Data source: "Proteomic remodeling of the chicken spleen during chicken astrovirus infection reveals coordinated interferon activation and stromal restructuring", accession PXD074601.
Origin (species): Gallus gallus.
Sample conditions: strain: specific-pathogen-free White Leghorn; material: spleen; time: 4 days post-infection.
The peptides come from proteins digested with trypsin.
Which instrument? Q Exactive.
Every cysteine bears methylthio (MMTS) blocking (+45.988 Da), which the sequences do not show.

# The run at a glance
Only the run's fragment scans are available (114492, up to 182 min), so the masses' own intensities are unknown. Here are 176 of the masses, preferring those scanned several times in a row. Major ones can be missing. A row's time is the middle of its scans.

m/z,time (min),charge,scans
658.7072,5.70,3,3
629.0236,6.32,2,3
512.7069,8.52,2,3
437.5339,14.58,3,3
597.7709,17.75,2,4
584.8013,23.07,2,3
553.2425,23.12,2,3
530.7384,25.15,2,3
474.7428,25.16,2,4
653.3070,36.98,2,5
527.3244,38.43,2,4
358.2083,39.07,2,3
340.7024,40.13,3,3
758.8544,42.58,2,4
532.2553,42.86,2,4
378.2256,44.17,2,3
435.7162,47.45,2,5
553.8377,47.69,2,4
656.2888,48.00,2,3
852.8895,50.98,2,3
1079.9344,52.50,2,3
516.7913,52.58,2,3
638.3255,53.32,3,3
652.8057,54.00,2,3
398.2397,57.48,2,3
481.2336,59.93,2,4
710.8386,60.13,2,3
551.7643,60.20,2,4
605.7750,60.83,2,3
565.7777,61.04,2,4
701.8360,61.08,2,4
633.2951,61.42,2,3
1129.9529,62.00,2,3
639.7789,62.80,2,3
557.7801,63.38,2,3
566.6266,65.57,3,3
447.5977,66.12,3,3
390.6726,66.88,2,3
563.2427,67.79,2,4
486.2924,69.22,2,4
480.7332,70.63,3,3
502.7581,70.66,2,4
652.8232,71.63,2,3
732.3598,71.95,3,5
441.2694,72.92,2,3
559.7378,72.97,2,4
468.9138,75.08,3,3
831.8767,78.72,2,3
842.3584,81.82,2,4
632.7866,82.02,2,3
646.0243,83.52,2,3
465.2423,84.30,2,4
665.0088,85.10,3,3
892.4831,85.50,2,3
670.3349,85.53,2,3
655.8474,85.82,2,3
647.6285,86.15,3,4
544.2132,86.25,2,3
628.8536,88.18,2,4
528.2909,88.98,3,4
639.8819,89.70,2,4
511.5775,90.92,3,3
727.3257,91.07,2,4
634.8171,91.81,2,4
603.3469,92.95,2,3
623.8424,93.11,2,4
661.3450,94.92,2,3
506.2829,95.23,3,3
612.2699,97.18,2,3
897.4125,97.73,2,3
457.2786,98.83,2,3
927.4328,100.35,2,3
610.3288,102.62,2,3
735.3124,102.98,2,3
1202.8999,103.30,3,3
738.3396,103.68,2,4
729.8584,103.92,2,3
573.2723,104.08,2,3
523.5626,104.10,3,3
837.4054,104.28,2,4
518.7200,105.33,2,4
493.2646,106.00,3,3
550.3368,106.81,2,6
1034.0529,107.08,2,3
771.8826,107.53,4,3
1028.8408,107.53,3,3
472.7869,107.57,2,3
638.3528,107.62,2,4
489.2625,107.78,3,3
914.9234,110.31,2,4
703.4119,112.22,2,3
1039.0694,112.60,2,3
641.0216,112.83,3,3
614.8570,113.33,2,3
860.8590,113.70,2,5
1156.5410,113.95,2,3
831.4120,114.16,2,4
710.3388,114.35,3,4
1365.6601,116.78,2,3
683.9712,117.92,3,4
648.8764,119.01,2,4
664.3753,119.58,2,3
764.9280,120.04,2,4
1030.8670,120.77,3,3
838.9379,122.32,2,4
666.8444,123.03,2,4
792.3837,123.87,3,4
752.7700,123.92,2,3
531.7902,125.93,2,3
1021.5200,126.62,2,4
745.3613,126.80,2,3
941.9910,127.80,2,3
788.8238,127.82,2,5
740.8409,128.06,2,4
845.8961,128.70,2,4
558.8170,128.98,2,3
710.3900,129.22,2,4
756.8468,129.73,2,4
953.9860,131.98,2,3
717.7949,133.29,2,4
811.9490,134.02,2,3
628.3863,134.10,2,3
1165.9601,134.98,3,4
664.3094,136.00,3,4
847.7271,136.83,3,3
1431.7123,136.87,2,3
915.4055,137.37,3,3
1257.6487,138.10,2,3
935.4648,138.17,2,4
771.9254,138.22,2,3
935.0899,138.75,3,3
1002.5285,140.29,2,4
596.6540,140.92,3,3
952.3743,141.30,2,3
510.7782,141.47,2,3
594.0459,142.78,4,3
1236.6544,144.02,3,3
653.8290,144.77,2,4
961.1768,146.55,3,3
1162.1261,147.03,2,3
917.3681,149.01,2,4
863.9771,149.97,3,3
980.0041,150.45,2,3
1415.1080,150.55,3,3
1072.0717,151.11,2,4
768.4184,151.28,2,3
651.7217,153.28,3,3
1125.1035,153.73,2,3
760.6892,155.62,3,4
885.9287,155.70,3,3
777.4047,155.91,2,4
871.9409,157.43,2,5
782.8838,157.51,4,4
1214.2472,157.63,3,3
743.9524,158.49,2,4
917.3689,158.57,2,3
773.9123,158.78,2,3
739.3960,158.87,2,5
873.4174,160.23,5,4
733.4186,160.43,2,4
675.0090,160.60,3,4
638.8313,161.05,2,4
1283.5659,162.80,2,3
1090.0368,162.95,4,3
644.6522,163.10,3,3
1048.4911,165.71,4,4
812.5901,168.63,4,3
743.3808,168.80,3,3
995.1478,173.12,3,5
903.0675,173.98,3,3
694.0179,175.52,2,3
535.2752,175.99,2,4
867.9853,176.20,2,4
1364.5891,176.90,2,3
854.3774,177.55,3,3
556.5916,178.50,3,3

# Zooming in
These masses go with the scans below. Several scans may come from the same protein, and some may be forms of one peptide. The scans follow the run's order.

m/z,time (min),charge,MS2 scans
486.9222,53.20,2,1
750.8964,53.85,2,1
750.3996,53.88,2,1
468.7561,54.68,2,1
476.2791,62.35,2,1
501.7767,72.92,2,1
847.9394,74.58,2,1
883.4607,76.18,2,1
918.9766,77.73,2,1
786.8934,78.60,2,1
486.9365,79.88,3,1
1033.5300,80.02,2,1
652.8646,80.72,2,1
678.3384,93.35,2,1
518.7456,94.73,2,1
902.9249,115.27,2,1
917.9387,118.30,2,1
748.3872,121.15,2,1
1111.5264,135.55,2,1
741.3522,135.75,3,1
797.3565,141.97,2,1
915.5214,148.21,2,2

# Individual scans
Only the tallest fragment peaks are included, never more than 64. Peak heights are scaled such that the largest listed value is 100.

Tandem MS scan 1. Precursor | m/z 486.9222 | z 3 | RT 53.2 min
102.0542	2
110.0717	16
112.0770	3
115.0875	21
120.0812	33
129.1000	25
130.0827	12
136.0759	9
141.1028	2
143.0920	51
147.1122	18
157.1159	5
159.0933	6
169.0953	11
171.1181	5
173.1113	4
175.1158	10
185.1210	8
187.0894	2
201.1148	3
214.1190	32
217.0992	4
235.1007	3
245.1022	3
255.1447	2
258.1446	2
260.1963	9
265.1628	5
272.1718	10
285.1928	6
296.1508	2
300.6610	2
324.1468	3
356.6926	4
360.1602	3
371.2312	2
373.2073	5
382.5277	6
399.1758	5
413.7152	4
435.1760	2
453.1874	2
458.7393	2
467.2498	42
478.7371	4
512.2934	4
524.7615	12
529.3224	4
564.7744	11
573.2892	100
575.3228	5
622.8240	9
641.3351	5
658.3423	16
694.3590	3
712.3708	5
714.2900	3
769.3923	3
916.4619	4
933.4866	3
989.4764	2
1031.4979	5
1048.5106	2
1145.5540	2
Assignments: 102.0542: E immonium, 115.0875: a2, 120.0812: F immonium, 175.1158: y1, 214.1190: b3, 255.1447: y2-NH3, 265.1628: y4 2+, 272.1718: y2, 458.7393: y7-NH3 2+, 467.2498: y7 2+, 512.2934: y4-NH3, 524.7615: y8 2+, 529.3224: y4, 564.7744: y9-NH3 2+, 573.2892: y9 2+, 622.8240: y10 2+, 641.3351: y5-NH3, 658.3423: y11 2+, 769.3923: y6-NH3, 916.4619: y7-NH3, 933.4866: y7, 1031.4979: y8-NH3, 1048.5106: y8, 1145.5540: y9
Sequence: AAAVPDFQETRPR at M+1 0.99
Source protein: Endophilin-B2 (SH3GLB2, Q5ZJ81)

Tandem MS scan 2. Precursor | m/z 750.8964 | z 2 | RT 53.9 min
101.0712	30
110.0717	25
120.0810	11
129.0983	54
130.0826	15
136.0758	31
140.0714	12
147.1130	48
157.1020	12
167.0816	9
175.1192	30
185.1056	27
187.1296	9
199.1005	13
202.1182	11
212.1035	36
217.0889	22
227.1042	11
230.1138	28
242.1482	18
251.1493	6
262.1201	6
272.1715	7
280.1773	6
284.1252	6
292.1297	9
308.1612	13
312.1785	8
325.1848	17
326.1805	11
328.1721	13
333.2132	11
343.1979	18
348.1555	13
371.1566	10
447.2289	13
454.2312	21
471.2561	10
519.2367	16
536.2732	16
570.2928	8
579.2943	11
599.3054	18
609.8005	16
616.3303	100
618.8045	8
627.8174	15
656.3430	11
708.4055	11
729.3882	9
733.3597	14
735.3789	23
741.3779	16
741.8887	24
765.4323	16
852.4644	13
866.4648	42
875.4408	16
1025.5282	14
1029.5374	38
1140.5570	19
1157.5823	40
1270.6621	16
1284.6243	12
Assignments: 101.0712: a1, 110.0717: H immonium, 136.0758: Y immonium, 147.1130: y1, 202.1182: a2, 212.1035: b2-H2O, 230.1138: b2, 242.1482: internal IQ, 251.1493: internal IH, 284.1252: internal PAD, 292.1297: internal QY, 325.1848: b3-H2O, 333.2132: y3, 343.1979: b3, 371.1566: internal PADS, 454.2312: b4-NH3, 471.2561: b4, 570.2928: y10-H2O 2+, 599.3054: y6-NH3, 616.3303: y6, 618.8045: b11-H2O 2+, 729.3882: b6-H2O, 735.3789: y7-H2O, 741.8887: parent-NH3 2+, 866.4648: y8, 1029.5374: y9
Sequence: QTIQYIHPADSVK at M+1 0.99
Source protein: RNA cytidine acetyltransferase (NAT10, A0A8V1A820)

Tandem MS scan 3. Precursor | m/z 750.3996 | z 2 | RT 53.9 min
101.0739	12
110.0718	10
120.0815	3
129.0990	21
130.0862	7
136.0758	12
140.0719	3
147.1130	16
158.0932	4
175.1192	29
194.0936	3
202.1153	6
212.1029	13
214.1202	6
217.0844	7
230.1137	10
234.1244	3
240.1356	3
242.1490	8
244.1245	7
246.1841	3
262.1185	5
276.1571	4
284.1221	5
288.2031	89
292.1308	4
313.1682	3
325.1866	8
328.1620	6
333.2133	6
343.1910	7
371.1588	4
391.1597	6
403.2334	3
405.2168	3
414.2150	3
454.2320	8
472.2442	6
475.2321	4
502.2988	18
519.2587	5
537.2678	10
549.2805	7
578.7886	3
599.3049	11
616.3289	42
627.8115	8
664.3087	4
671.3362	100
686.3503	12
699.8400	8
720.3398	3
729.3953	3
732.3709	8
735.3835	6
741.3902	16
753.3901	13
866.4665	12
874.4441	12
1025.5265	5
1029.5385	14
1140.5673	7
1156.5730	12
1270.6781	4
Assignments: 110.0718: H immonium, 130.0862: y1-NH3, 136.0758: Y immonium, 147.1130: y1, 212.1029: b2-H2O, 230.1137: b2, 246.1841: y2, 284.1221: internal PAD, 325.1866: b3-H2O, 333.2133: y3, 371.1588: internal PADS, 405.2168: internal IQY, 414.2150: internal YIH, 454.2320: b4-NH3, 599.3049: y6-NH3, 616.3289: y6, 627.8115: b11 2+, 729.3953: b6-H2O, 735.3835: y7-H2O, 741.3902: parent-H2O 2+, 753.3901: y7, 866.4665: y8, 1029.5385: y9, 1140.5673: y10-NH3, 1270.6781: y11
Sequence: QTIQYIHPADSVK 0.99
Source protein: RNA cytidine acetyltransferase (NAT10, A0A8V1A820)

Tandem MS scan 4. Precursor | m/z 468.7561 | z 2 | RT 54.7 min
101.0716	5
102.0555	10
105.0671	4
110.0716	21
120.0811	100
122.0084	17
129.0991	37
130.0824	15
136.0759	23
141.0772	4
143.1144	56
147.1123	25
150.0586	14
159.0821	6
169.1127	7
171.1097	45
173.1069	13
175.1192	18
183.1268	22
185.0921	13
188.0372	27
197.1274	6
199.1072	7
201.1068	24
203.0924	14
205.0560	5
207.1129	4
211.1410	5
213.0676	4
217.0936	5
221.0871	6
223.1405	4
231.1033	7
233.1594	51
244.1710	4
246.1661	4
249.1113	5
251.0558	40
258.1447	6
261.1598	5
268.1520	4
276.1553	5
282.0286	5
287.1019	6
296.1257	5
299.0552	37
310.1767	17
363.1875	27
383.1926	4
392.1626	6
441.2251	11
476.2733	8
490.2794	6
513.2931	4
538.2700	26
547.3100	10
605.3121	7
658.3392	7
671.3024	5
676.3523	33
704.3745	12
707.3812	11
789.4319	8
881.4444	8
Assignments: 102.0555: E immonium, 120.0811: F immonium, 147.1123: y1, 258.1447: y2-H2O, 261.1598: b2, 276.1553: y2, 363.1875: y3, 476.2733: y4, 547.3100: y5, 658.3392: y6-H2O, 676.3523: y6, 789.4319: y7
Sequence: FIEAISEK 0.99
Source protein: RNA cytidine acetyltransferase (NAT10, A0A8V1A820)

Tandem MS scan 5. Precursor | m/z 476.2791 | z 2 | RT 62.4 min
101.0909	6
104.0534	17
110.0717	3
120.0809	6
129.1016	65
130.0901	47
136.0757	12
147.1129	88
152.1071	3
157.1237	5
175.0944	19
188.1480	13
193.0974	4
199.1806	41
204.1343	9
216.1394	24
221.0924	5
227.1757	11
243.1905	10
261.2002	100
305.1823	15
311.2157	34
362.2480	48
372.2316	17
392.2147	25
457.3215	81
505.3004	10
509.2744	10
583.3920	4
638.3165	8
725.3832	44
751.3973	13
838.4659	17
Assignments: 129.1016: y1-H2O, 136.0757: Y immonium, 147.1129: y1, 199.1806: a2, 204.1343: y2, 227.1757: b2, 305.1823: y3, 392.2147: y4, 505.3004: y5, 725.3832: y7, 838.4659: y8
Sequence: ILGYISTGK 0.99
Source protein: aldehyde dehydrogenase (NAD(+)) (ALDH2, A0A8V1ABW8)

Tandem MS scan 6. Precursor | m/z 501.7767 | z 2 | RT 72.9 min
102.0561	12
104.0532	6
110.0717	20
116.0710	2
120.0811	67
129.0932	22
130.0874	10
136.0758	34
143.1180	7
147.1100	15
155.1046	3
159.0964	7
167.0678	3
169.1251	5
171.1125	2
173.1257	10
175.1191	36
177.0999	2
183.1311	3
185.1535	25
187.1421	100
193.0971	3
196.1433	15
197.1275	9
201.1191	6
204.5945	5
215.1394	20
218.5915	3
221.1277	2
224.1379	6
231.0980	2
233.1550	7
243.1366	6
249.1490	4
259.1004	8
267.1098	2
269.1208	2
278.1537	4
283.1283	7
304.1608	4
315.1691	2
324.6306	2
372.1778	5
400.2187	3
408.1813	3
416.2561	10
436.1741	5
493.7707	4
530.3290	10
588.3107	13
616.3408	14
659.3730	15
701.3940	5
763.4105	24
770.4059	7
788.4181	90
Assignments: 102.0561: E immonium, 175.1191: y1, 187.1421: a2, 197.1275: b2-H2O, 215.1394: b2, 243.1366: internal IE, 304.1608: y2, 372.1778: internal IEE, 400.2187: y3-NH3, 530.3290: y4, 659.3730: y5, 770.4059: y6-H2O, 788.4181: y6
Sequence: TIEEIIER 0.99
Source protein: aldehyde dehydrogenase (NAD(+)) (ALDH2, A0A8V1ABW8)

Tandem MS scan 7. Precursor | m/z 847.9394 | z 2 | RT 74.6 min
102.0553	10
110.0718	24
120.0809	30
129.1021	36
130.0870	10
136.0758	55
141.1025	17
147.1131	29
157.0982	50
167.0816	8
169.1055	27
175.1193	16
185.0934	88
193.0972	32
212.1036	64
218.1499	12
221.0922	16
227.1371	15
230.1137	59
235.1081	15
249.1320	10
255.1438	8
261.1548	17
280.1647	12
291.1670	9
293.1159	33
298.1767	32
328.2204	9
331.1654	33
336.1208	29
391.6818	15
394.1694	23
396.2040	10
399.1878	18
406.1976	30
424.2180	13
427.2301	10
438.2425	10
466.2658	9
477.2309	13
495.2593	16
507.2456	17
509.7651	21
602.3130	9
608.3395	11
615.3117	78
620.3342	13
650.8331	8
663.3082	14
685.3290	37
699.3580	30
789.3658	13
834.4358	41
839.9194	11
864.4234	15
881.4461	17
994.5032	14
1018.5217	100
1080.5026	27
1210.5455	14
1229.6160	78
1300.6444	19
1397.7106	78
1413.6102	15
Assignments: 102.0553: E immonium, 129.1021: y1-H2O, 130.0870: y1-NH3, 136.0758: Y immonium, 147.1131: y1, 157.0982: a2, 167.0816: b2-H2O, 185.0934: b2, 212.1036: internal PN, 235.1081: internal AY, 261.1548: y2, 280.1647: b3-H2O, 298.1767: b3, 424.2180: y3, 466.2658: b5, 495.2593: y4, 509.7651: y9 2+, 608.3395: y5, 615.3117: y11 2+, 650.8331: y12 2+, 699.3580: y13 2+, 834.4358: y7, 1018.5217: y9, 1229.6160: y11, 1300.6444: y12, 1397.7106: y13
Sequence: SPIPAPNPSPEIAYNK 0.99
Source protein: aldehyde dehydrogenase (NAD(+)) (ALDH2, A0A8V1ABW8)

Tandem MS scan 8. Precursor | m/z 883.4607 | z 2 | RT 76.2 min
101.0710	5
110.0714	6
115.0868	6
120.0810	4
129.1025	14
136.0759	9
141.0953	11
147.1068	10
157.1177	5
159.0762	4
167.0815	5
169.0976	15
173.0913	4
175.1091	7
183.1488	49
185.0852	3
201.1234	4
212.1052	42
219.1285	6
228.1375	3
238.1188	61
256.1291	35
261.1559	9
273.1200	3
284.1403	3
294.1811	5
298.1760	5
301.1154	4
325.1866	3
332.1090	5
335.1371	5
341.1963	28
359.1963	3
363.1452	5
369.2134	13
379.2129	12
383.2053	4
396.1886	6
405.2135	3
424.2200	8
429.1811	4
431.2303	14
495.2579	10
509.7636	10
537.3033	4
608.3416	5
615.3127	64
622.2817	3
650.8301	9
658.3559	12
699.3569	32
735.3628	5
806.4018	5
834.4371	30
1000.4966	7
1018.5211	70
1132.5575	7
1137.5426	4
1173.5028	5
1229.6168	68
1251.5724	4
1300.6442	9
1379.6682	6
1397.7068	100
Compared with scan 7, the neutral mass is about 71.04 Da heavier. Recurring here: that scan's y9, y9 2+, y11, y11 2+, y12, y12 2+, y13 and y13 2+. Moved by the same mass: scan 7's b2 to 256.1291 (b3 here), b3 to 369.2134 (b4 here), b5 to 537.3033 (b6 here).
Assignments: 129.1025: y1-H2O, 136.0759: Y immonium, 159.0762: b2, 169.0976: internal PA, 212.1052: internal PN, 228.1375: a3, 238.1188: b3-H2O, 256.1291: b3, 261.1559: y2, 298.1760: internal SPI, 369.2134: b4, 396.1886: internal PNPS, 424.2200: y3, 495.2579: y4, 509.7636: y9 2+, 537.3033: b6, 608.3416: y5, 615.3127: y11 2+, 622.2817: internal PNPSPE, 650.8301: y12 2+, 699.3569: y13 2+, 834.4371: y7, 1018.5211: y9, 1132.5575: y10, 1229.6168: y11, 1300.6442: y12, 1397.7068: y13
Sequence: ASPIPAPNPSPEIAYNK 0.99
Source protein: aldehyde dehydrogenase (NAD(+)) (ALDH2, A0A8V1ABW8)

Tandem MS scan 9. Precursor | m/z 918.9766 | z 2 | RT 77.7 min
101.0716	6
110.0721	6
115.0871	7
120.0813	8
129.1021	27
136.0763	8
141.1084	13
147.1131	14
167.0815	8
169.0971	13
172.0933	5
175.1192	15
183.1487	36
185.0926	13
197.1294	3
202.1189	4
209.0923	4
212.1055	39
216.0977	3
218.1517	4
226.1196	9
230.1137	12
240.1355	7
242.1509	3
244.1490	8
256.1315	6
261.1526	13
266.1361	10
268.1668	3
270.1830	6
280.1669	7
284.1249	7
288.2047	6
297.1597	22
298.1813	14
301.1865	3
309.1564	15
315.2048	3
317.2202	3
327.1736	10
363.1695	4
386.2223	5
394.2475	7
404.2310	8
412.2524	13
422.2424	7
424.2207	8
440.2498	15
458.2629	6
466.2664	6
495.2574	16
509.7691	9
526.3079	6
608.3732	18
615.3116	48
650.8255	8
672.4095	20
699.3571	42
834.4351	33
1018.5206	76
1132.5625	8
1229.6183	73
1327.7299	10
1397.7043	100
Compared with scan 8, this peptide measures about 71.03 Da heavier. Shared peaks include that scan's y7, y9, y9 2+, y10, y11 2+, y12 2+, y13 and y13 2+. Moved by the same mass: that scan's b2 to 230.1137 (b3 here), b4 to 440.2498 (b5 here).
Assignments: 115.0871: a2, 129.1021: y1-H2O, 136.0763: Y immonium, 147.1131: y1, 167.0815: internal SP-H2O, 169.0971: internal PA, 185.0926: internal SP, 202.1189: a3, 212.1055: b3-H2O, 230.1137: b3, 256.1315: internal ASP, 261.1526: y2, 309.1564: b4-H2O, 412.2524: a5, 422.2424: b5-H2O, 424.2207: y3, 440.2498: b5, 495.2574: y4, 509.7691: y9 2+, 615.3116: y11 2+, 650.8255: y12 2+, 699.3571: y13 2+, 834.4351: y7, 1018.5206: y9, 1132.5625: y10, 1229.6183: b13, 1397.7043: y13
Sequence: AASPIPAPNPSPEIAYNK 0.99
Source protein: aldehyde dehydrogenase (NAD(+)) (ALDH2, A0A8V1ABW8)

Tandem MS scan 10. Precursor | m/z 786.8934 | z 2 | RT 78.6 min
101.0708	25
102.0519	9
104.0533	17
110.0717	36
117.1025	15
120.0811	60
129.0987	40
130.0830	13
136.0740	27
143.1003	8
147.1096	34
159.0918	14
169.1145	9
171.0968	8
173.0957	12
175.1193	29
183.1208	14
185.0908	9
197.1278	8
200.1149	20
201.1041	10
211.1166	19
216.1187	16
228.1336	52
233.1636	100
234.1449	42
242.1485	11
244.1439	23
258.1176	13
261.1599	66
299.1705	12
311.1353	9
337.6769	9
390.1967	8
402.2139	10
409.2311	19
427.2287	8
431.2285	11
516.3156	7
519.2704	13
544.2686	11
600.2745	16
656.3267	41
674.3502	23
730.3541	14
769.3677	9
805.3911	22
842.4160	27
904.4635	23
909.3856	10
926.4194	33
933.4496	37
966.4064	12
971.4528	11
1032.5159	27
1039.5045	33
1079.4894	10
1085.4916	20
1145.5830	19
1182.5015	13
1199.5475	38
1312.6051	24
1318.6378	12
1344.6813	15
Assignments: 110.0717: H immonium, 120.0811: F immonium, 159.0918: W immonium, 233.1636: a2, 234.1449: y2, 261.1599: b2, 519.2704: y5, 600.2745: y10 2+, 656.3267: y6, 730.3541: y12 2+, 842.4160: y7, 971.4528: y8, 1085.4916: y9, 1182.5015: y10-NH3, 1199.5475: y10, 1312.6051: y11
Sequence: IFINNEWHDAVSK 0.99
Source protein: aldehyde dehydrogenase (NAD(+)) (ALDH2, A0A8V1ABW8)

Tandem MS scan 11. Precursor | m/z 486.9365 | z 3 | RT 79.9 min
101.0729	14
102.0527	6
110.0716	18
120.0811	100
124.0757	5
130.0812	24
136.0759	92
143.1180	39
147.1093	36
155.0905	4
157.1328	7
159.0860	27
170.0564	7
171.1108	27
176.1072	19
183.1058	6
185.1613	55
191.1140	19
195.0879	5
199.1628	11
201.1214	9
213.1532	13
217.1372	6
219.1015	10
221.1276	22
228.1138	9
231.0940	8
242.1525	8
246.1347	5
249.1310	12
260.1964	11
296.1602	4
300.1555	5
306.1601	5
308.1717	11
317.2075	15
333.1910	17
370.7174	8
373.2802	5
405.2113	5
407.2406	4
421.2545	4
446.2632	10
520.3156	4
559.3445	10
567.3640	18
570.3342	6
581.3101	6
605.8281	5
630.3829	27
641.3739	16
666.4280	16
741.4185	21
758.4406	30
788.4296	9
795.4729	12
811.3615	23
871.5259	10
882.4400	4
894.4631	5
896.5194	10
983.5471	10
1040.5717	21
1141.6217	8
Assignments: 110.0716: H immonium, 120.0811: F immonium, 143.1180: a2, 171.1108: b2, 260.1964: y2, 308.1717: internal GHL, 373.2802: y3, 407.2406: internal VGHL, 421.2545: internal GHLI, 567.3640: y5, 666.4280: y6, 795.4729: y7, 896.5194: y8, 983.5471: y9, 1040.5717: y10, 1141.6217: y11
Sequence: VAFTGSTEVGHLIK 0.99
Source protein: aldehyde dehydrogenase (NAD(+)) (ALDH2, A0A8V1ABW8)

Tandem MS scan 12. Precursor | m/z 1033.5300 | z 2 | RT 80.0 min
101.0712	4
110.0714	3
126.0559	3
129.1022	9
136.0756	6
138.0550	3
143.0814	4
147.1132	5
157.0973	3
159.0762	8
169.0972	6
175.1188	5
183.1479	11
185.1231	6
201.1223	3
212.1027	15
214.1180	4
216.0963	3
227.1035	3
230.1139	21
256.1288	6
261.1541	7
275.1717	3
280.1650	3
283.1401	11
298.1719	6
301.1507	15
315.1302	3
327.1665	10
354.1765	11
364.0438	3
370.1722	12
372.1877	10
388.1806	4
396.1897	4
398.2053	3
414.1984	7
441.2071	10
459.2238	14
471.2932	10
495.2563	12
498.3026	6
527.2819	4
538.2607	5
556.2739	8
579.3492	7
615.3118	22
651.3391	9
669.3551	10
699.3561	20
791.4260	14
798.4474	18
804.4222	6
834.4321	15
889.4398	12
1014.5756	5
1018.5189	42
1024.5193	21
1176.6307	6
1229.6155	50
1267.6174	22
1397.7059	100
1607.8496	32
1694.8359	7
Against scan 9, the neutral mass is about 229.11 Da heavier. Recurring here: that scan's y1, y2, y4, y7, y9, y11 2+, y13 and y13 2+. Shifted by that mass: scan 9's b3 to 459.2238 (b6 here), b5 to 669.3551 (b8 here).
Assignments: 129.1022: y1-H2O, 136.0756: Y immonium, 143.0814: internal AA, 147.1132: y1, 159.0762: b2, 169.0972: internal PA, 212.1027: b3-H2O, 214.1180: internal AAA, 227.1035: internal PE, 230.1139: b3, 256.1288: internal ASP, 261.1541: y2, 283.1401: b4-H2O, 301.1507: b4, 327.1665: internal AASP, 354.1765: b5-H2O, 372.1877: b5, 396.1897: internal PNPS, 441.2071: b6-H2O, 459.2238: b6, 495.2563: y4, 538.2607: b7-H2O, 556.2739: b7, 615.3118: y11 2+, 651.3391: b8-H2O, 669.3551: b8, 699.3561: y13 2+, 804.4222: y15 2+, 834.4321: y7, 1018.5189: y9, 1024.5193: parent-H2O 2+, 1229.6155: y11, 1397.7059: y13, 1607.8496: y15
Sequence: SAAAASPIPAPNPSPEIAYNK 0.99
Source protein: aldehyde dehydrogenase (NAD(+)) (ALDH2, A0A8V1ABW8)

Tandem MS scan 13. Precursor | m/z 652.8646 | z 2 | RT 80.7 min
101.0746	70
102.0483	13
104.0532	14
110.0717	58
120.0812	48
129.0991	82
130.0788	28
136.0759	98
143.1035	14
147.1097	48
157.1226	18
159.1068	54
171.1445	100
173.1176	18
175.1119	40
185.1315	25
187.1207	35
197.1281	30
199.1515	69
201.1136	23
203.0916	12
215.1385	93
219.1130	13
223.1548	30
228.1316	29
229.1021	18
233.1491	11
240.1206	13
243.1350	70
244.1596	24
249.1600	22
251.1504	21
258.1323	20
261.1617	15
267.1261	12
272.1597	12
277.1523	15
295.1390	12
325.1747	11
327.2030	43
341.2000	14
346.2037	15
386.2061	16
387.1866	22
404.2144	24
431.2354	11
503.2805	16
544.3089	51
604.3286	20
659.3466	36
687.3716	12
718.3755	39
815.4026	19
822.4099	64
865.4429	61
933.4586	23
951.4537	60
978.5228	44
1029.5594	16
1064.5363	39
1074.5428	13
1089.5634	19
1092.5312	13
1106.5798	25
Assignments: 120.0812: F immonium, 327.2030: b3, 386.2061: y3-H2O, 387.1866: y3-NH3, 404.2144: y3, 503.2805: y4, 604.3286: y5, 718.3755: y6, 865.4429: y7, 978.5228: y8, 1029.5594: b9, 1089.5634: y9-NH3, 1106.5798: y9
Sequence: VVQLFNTVQEK 0.99
Source protein: RNA cytidine acetyltransferase (NAT10, A0A8V1A820)

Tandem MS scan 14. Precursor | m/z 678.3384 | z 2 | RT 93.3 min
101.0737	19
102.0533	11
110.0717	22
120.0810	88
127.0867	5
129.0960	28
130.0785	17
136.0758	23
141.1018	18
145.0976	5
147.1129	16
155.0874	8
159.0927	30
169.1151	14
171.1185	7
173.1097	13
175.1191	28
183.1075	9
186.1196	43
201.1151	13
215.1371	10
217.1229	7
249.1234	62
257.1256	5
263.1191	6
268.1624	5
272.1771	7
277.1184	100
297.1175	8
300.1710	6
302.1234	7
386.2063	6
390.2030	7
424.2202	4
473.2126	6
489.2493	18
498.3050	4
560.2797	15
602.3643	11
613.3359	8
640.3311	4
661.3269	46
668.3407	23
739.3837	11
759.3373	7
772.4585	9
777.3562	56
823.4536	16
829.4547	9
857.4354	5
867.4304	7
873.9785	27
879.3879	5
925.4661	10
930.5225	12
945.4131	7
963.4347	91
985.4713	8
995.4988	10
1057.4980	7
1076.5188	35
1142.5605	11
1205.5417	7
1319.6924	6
Assignments: 120.0810: F immonium, 136.0758: Y immonium, 147.1129: y1, 424.2202: y4, 489.2493: b5, 668.3407: y6, 739.3837: y7, 867.4304: y8, 995.4988: y10, 1142.5605: y11
Sequence: NVFGAQAPFGGYK 0.80
Source protein: aldehyde dehydrogenase (NAD(+)) (ALDH2, A0A8V1ABW8), if the peptide is right

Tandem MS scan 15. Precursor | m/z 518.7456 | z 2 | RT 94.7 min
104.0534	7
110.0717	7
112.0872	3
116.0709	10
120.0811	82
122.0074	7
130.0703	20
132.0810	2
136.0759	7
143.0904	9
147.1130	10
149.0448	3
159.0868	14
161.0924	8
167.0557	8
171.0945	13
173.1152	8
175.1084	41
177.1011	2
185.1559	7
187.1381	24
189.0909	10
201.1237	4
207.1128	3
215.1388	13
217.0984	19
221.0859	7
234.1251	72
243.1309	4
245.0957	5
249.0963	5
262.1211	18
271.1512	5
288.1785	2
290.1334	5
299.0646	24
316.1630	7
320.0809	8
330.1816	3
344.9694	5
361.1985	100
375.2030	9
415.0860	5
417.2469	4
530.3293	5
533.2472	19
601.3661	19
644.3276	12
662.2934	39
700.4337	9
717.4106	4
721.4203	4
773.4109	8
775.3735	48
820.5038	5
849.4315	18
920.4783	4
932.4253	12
Assignments: 112.0872: R-NH3 immonium, 120.0811: F immonium, 234.1251: a2, 262.1211: b2, 361.1985: y2, 375.2030: b3, 533.2472: y4, 662.2934: y5, 775.3735: y6
Sequence: NFLEGDWR 0.95
Source protein: Endophilin-B2 (SH3GLB2, Q5ZJ81)

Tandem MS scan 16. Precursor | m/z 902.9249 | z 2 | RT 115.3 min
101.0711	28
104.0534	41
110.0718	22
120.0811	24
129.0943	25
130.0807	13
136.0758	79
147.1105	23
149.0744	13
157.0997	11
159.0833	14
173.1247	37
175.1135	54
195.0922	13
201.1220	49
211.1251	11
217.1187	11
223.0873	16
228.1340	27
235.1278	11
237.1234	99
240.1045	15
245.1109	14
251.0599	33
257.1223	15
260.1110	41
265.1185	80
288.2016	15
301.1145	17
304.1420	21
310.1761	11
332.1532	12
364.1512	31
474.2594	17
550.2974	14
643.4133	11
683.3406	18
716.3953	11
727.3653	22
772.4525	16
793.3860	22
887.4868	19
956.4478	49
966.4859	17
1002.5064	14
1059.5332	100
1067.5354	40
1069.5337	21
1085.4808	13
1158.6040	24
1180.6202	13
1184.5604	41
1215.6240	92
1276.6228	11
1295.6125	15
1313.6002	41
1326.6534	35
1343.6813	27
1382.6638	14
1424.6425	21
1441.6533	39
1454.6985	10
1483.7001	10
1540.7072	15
Assignments: 101.0711: Q immonium, 120.0811: F immonium, 136.0758: Y immonium, 237.1234: a2, 265.1185: b2, 550.2974: y4, 793.3860: y6, 956.4478: y7, 1069.5337: y8, 1184.5604: y9, 1313.6002: y10, 1424.6425: y11-NH3, 1441.6533: y11
Sequence: TYVQEDIYNEFVER 0.99
Source protein: aldehyde dehydrogenase (NAD(+)) (ALDH2, A0A8V1ABW8)
Apparently also in the isolation window: SLMQQGVGDDEELLLR/2 at m/z 901.95, with 201.1220: b2, 288.2016: y2, 643.4133: y5, 772.4525: y6, 887.4868: y7, 1002.5064: y8, 1059.5332: y9, 1158.6040: y10, 1215.6240: y11, 1343.6813: y12

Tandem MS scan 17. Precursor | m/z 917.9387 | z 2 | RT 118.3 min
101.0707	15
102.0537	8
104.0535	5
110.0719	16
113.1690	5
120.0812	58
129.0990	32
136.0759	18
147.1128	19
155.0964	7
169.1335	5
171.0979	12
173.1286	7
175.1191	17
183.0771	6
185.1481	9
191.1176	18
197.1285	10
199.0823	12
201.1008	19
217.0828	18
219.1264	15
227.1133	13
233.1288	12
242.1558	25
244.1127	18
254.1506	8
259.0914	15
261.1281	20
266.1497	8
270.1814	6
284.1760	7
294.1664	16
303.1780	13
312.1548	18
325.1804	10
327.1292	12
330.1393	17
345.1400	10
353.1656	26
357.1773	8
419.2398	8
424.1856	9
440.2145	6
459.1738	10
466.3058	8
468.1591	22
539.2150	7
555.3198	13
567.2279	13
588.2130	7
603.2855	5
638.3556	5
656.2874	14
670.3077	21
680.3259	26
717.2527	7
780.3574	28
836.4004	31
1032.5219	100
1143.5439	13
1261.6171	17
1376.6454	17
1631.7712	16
Assignments: 101.0707: Q immonium, 102.0537: a1, 147.1128: y1, 217.0828: b2, 254.1506: internal PVG, 270.1814: internal GVL, 312.1548: b3-H2O, 327.1292: internal QDT-H2O, 345.1400: internal QDT, 357.1773: internal LQD, 440.2145: b4-H2O, 466.3058: internal PVGVL, 468.1591: y4, 567.2279: y5, 656.2874: b6-H2O, 680.3259: y13-NH3 2+, 836.4004: y8, 1032.5219: y10, 1143.5439: y11-NH3, 1261.6171: y12, 1376.6454: y13
Sequence: ESLQDTQPVGVLVDGCK at M+1 0.99
Source protein: RNA cytidine acetyltransferase (NAT10, A0A8V1A820)

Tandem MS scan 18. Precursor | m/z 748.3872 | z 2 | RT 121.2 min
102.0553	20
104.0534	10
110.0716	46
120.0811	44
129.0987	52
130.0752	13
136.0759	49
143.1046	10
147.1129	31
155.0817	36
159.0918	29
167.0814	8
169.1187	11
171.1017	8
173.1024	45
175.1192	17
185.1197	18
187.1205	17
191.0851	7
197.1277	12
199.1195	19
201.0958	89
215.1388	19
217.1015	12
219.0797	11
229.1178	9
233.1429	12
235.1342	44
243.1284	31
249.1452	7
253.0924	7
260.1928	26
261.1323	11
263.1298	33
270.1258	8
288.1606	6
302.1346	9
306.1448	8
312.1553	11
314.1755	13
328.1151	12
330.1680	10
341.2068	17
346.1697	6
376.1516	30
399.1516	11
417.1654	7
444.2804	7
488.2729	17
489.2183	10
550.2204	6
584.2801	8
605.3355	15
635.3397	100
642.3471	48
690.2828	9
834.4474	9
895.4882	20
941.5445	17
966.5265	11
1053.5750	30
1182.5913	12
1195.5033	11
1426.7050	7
Assignments: 102.0553: E immonium, 120.0811: F immonium, 136.0759: Y immonium, 147.1129: y1, 260.1928: y2, 306.1448: internal SAF, 312.1553: internal LES-H2O, 314.1755: b3, 330.1680: internal LES, 376.1516: internal PYD, 635.3397: y5, 895.4882: y7, 966.5265: y8, 1053.5750: y9, 1182.5913: y10
Sequence: AELESAFIPYDLK 0.99
Source protein: RNA cytidine acetyltransferase (NAT10, A0A8V1A820)

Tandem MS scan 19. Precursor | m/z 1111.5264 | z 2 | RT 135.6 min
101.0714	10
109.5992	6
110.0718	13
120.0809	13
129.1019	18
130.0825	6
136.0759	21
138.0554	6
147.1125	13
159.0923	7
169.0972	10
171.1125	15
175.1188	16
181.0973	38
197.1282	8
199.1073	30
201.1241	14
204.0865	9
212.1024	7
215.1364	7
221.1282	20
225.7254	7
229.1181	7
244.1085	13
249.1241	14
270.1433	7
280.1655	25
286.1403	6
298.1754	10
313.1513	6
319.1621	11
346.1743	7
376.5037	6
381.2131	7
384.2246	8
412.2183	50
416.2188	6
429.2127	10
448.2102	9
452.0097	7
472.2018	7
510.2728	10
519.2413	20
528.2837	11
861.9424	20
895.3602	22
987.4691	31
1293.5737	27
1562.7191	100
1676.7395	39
Assignments: 101.0714: Q immonium, 120.0809: F immonium, 129.1019: y1-H2O, 147.1125: y1, 169.0972: internal PA, 171.1125: internal VA, 181.0973: internal PT-H2O, 199.1073: internal PT, 201.1241: internal TV, 212.1024: internal NP, 221.1282: a2, 229.1181: internal EV, 249.1241: b2, 270.1433: internal PAT, 280.1655: internal PTV-H2O, 286.1403: internal GEV, 298.1754: internal PTV, 319.1621: y3, 346.1743: b3, 412.2183: internal PTVN, 429.2127: b4-H2O, 448.2102: y4, 519.2413: y5, 528.2837: b5-H2O, 895.3602: y8, 987.4691: y19 2+, 1293.5737: y12, 1562.7191: y15, 1676.7395: y16
Sequence: TFPTVNPATGEVICQVAEGDK 0.99
Source protein: aldehyde dehydrogenase (NAD(+)) (ALDH2, A0A8V1ABW8)

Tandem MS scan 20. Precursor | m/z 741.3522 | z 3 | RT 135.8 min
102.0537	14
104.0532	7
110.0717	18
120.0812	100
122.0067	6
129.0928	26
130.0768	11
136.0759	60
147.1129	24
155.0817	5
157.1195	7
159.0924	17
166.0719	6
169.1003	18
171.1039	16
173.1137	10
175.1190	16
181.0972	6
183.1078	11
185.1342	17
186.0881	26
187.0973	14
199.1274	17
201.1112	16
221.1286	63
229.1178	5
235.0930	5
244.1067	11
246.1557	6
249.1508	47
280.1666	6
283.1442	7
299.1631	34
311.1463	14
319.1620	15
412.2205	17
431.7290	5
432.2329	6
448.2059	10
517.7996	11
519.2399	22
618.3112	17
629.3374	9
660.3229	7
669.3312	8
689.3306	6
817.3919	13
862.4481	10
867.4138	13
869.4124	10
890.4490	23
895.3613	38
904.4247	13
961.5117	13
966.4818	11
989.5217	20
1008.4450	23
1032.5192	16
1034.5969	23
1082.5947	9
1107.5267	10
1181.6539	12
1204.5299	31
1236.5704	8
Same neutral mass as scan 19, in a different charge state and at about the same time. Recurring here: that scan's y1, y3, y4, y5 and y8.
Assignments: 102.0537: E immonium, 120.0812: F immonium, 147.1129: y1, 221.1286: a2, 319.1620: y3, 412.2205: internal PTVN, 448.2059: y4, 519.2399: y5, 618.3112: y6, 660.3229: b6, 895.3613: y8, 1008.4450: y9, 1107.5267: y10, 1236.5704: y11
Sequence: TFPTVNPATGEVICQVAEGDK 0.99
Source protein: aldehyde dehydrogenase (NAD(+)) (ALDH2, A0A8V1ABW8)

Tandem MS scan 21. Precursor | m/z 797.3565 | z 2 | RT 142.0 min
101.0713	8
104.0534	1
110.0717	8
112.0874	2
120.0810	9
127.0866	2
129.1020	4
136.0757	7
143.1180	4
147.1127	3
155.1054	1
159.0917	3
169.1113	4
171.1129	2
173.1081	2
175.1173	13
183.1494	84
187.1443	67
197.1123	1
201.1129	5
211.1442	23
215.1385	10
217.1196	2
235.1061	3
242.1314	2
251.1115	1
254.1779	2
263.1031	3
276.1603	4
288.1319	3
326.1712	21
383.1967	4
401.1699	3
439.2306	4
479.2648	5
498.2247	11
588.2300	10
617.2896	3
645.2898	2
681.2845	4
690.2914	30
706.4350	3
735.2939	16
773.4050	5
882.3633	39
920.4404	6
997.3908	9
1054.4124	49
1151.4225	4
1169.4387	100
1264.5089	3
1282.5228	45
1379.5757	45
Assignments: 112.0874: R-NH3 immonium, 120.0810: F immonium, 136.0757: Y immonium, 175.1173: y1, 183.1494: internal IP-CO, 187.1443: a2, 211.1442: internal IP, 215.1385: b2, 235.1061: internal DF-CO, 263.1031: internal DF, 326.1712: internal PLD, 401.1699: internal LDGD, 439.2306: y3, 588.2300: y4, 645.2898: internal PLDGDF, 681.2845: y11-H2O 2+, 690.2914: y11 2+, 735.2939: y5, 882.3633: y6, 997.3908: y7, 1054.4124: y8, 1151.4225: y9-H2O, 1169.4387: y9, 1264.5089: y10-H2O, 1282.5228: y10, 1379.5757: y11
Sequence: TIPLDGDFFCYTR 0.99
Source protein: aldehyde dehydrogenase (NAD(+)) (ALDH2, A0A8V1ABW8)

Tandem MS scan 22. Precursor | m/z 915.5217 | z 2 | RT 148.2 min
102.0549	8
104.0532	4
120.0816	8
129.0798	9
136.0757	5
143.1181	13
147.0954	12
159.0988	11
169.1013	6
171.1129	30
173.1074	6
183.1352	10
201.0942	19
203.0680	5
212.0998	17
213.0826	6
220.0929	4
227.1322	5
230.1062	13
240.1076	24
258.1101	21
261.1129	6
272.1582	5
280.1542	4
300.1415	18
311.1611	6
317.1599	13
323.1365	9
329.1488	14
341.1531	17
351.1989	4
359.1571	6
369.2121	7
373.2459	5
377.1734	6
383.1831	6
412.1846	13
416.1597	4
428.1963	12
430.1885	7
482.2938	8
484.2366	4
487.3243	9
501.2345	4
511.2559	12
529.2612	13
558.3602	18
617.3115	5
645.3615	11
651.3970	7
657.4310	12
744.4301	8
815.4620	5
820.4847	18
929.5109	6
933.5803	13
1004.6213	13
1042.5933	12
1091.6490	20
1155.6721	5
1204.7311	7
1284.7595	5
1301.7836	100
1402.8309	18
Assignments: 102.0549: E immonium, 136.0757: Y immonium, 143.1181: a2, 171.1129: b2, 258.1101: internal EQ, 272.1582: a3, 329.1488: internal AEQ, 359.1571: internal EQT, 369.2121: internal PLSA, 487.3243: y4, 511.2559: b5-H2O, 529.2612: b5, 558.3602: y5, 645.3615: internal PLSALY, 651.3970: y12 2+, 657.4310: y6, 820.4847: y7, 933.5803: y8, 1004.6213: y9, 1091.6490: y10, 1204.7311: y11, 1284.7595: y12-NH3, 1301.7836: y12, 1402.8309: y13
Sequence: VAEQTPLSALYVANLIK 0.99
Source protein: aldehyde dehydrogenase (NAD(+)) (ALDH2, A0A8V1ABW8)

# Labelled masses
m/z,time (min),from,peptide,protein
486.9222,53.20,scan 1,AAAVPDFQETRPR at M+1,SH3GLB2
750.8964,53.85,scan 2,QTIQYIHPADSVK at M+1,NAT10
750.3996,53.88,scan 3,QTIQYIHPADSVK,NAT10
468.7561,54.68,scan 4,FIEAISEK,NAT10
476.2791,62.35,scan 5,ILGYISTGK,ALDH2
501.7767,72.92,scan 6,TIEEIIER,ALDH2
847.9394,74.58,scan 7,SPIPAPNPSPEIAYNK,ALDH2
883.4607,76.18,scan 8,ASPIPAPNPSPEIAYNK,ALDH2
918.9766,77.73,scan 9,AASPIPAPNPSPEIAYNK,ALDH2
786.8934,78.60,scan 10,IFINNEWHDAVSK,ALDH2
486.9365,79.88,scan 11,VAFTGSTEVGHLIK,ALDH2
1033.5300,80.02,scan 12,SAAAASPIPAPNPSPEIAYNK,ALDH2
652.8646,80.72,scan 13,VVQLFNTVQEK,NAT10
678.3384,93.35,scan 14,NVFGAQAPFGGYK (uncertain),"ALDH2, if the peptide is right"
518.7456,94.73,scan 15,NFLEGDWR,SH3GLB2
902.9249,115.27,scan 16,TYVQEDIYNEFVER,ALDH2
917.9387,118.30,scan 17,ESLQDTQPVGVLVDGCK at M+1,NAT10
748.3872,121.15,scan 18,AELESAFIPYDLK,NAT10
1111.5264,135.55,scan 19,TFPTVNPATGEVICQVAEGDK,ALDH2
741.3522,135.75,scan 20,TFPTVNPATGEVICQVAEGDK,ALDH2
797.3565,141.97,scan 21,TIPLDGDFFCYTR,ALDH2
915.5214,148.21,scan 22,VAEQTPLSALYVANLIK,ALDH2

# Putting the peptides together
- Scans 1 and 15: 2 peptides of Endophilin-B2 (SH3GLB2, Q5ZJ81). These scans cover residues 146-153 and 186-198 of its 403 residues.
- Scans 2, 3, 4, 13, 17 and 18: 5 peptides of RNA cytidine acetyltransferase (NAT10, A0A8V1A820). These scans cover residues 240-256, 267-274, 366-378, 810-822 and 901-911 of its 1019 residues.
- Scans 5, 6, 7, 8, 9, 10, 11, 12, 16, 19, 20, 21 and 22: 12 peptides of aldehyde dehydrogenase (NAD(+)) (ALDH2, A0A8V1ABW8). These scans cover residues 86-119, 121-141, 228-240, 278-294, 326-339, 393-406, 438-446 and 497-504 of its 585 residues. Scan 14 may belong here too.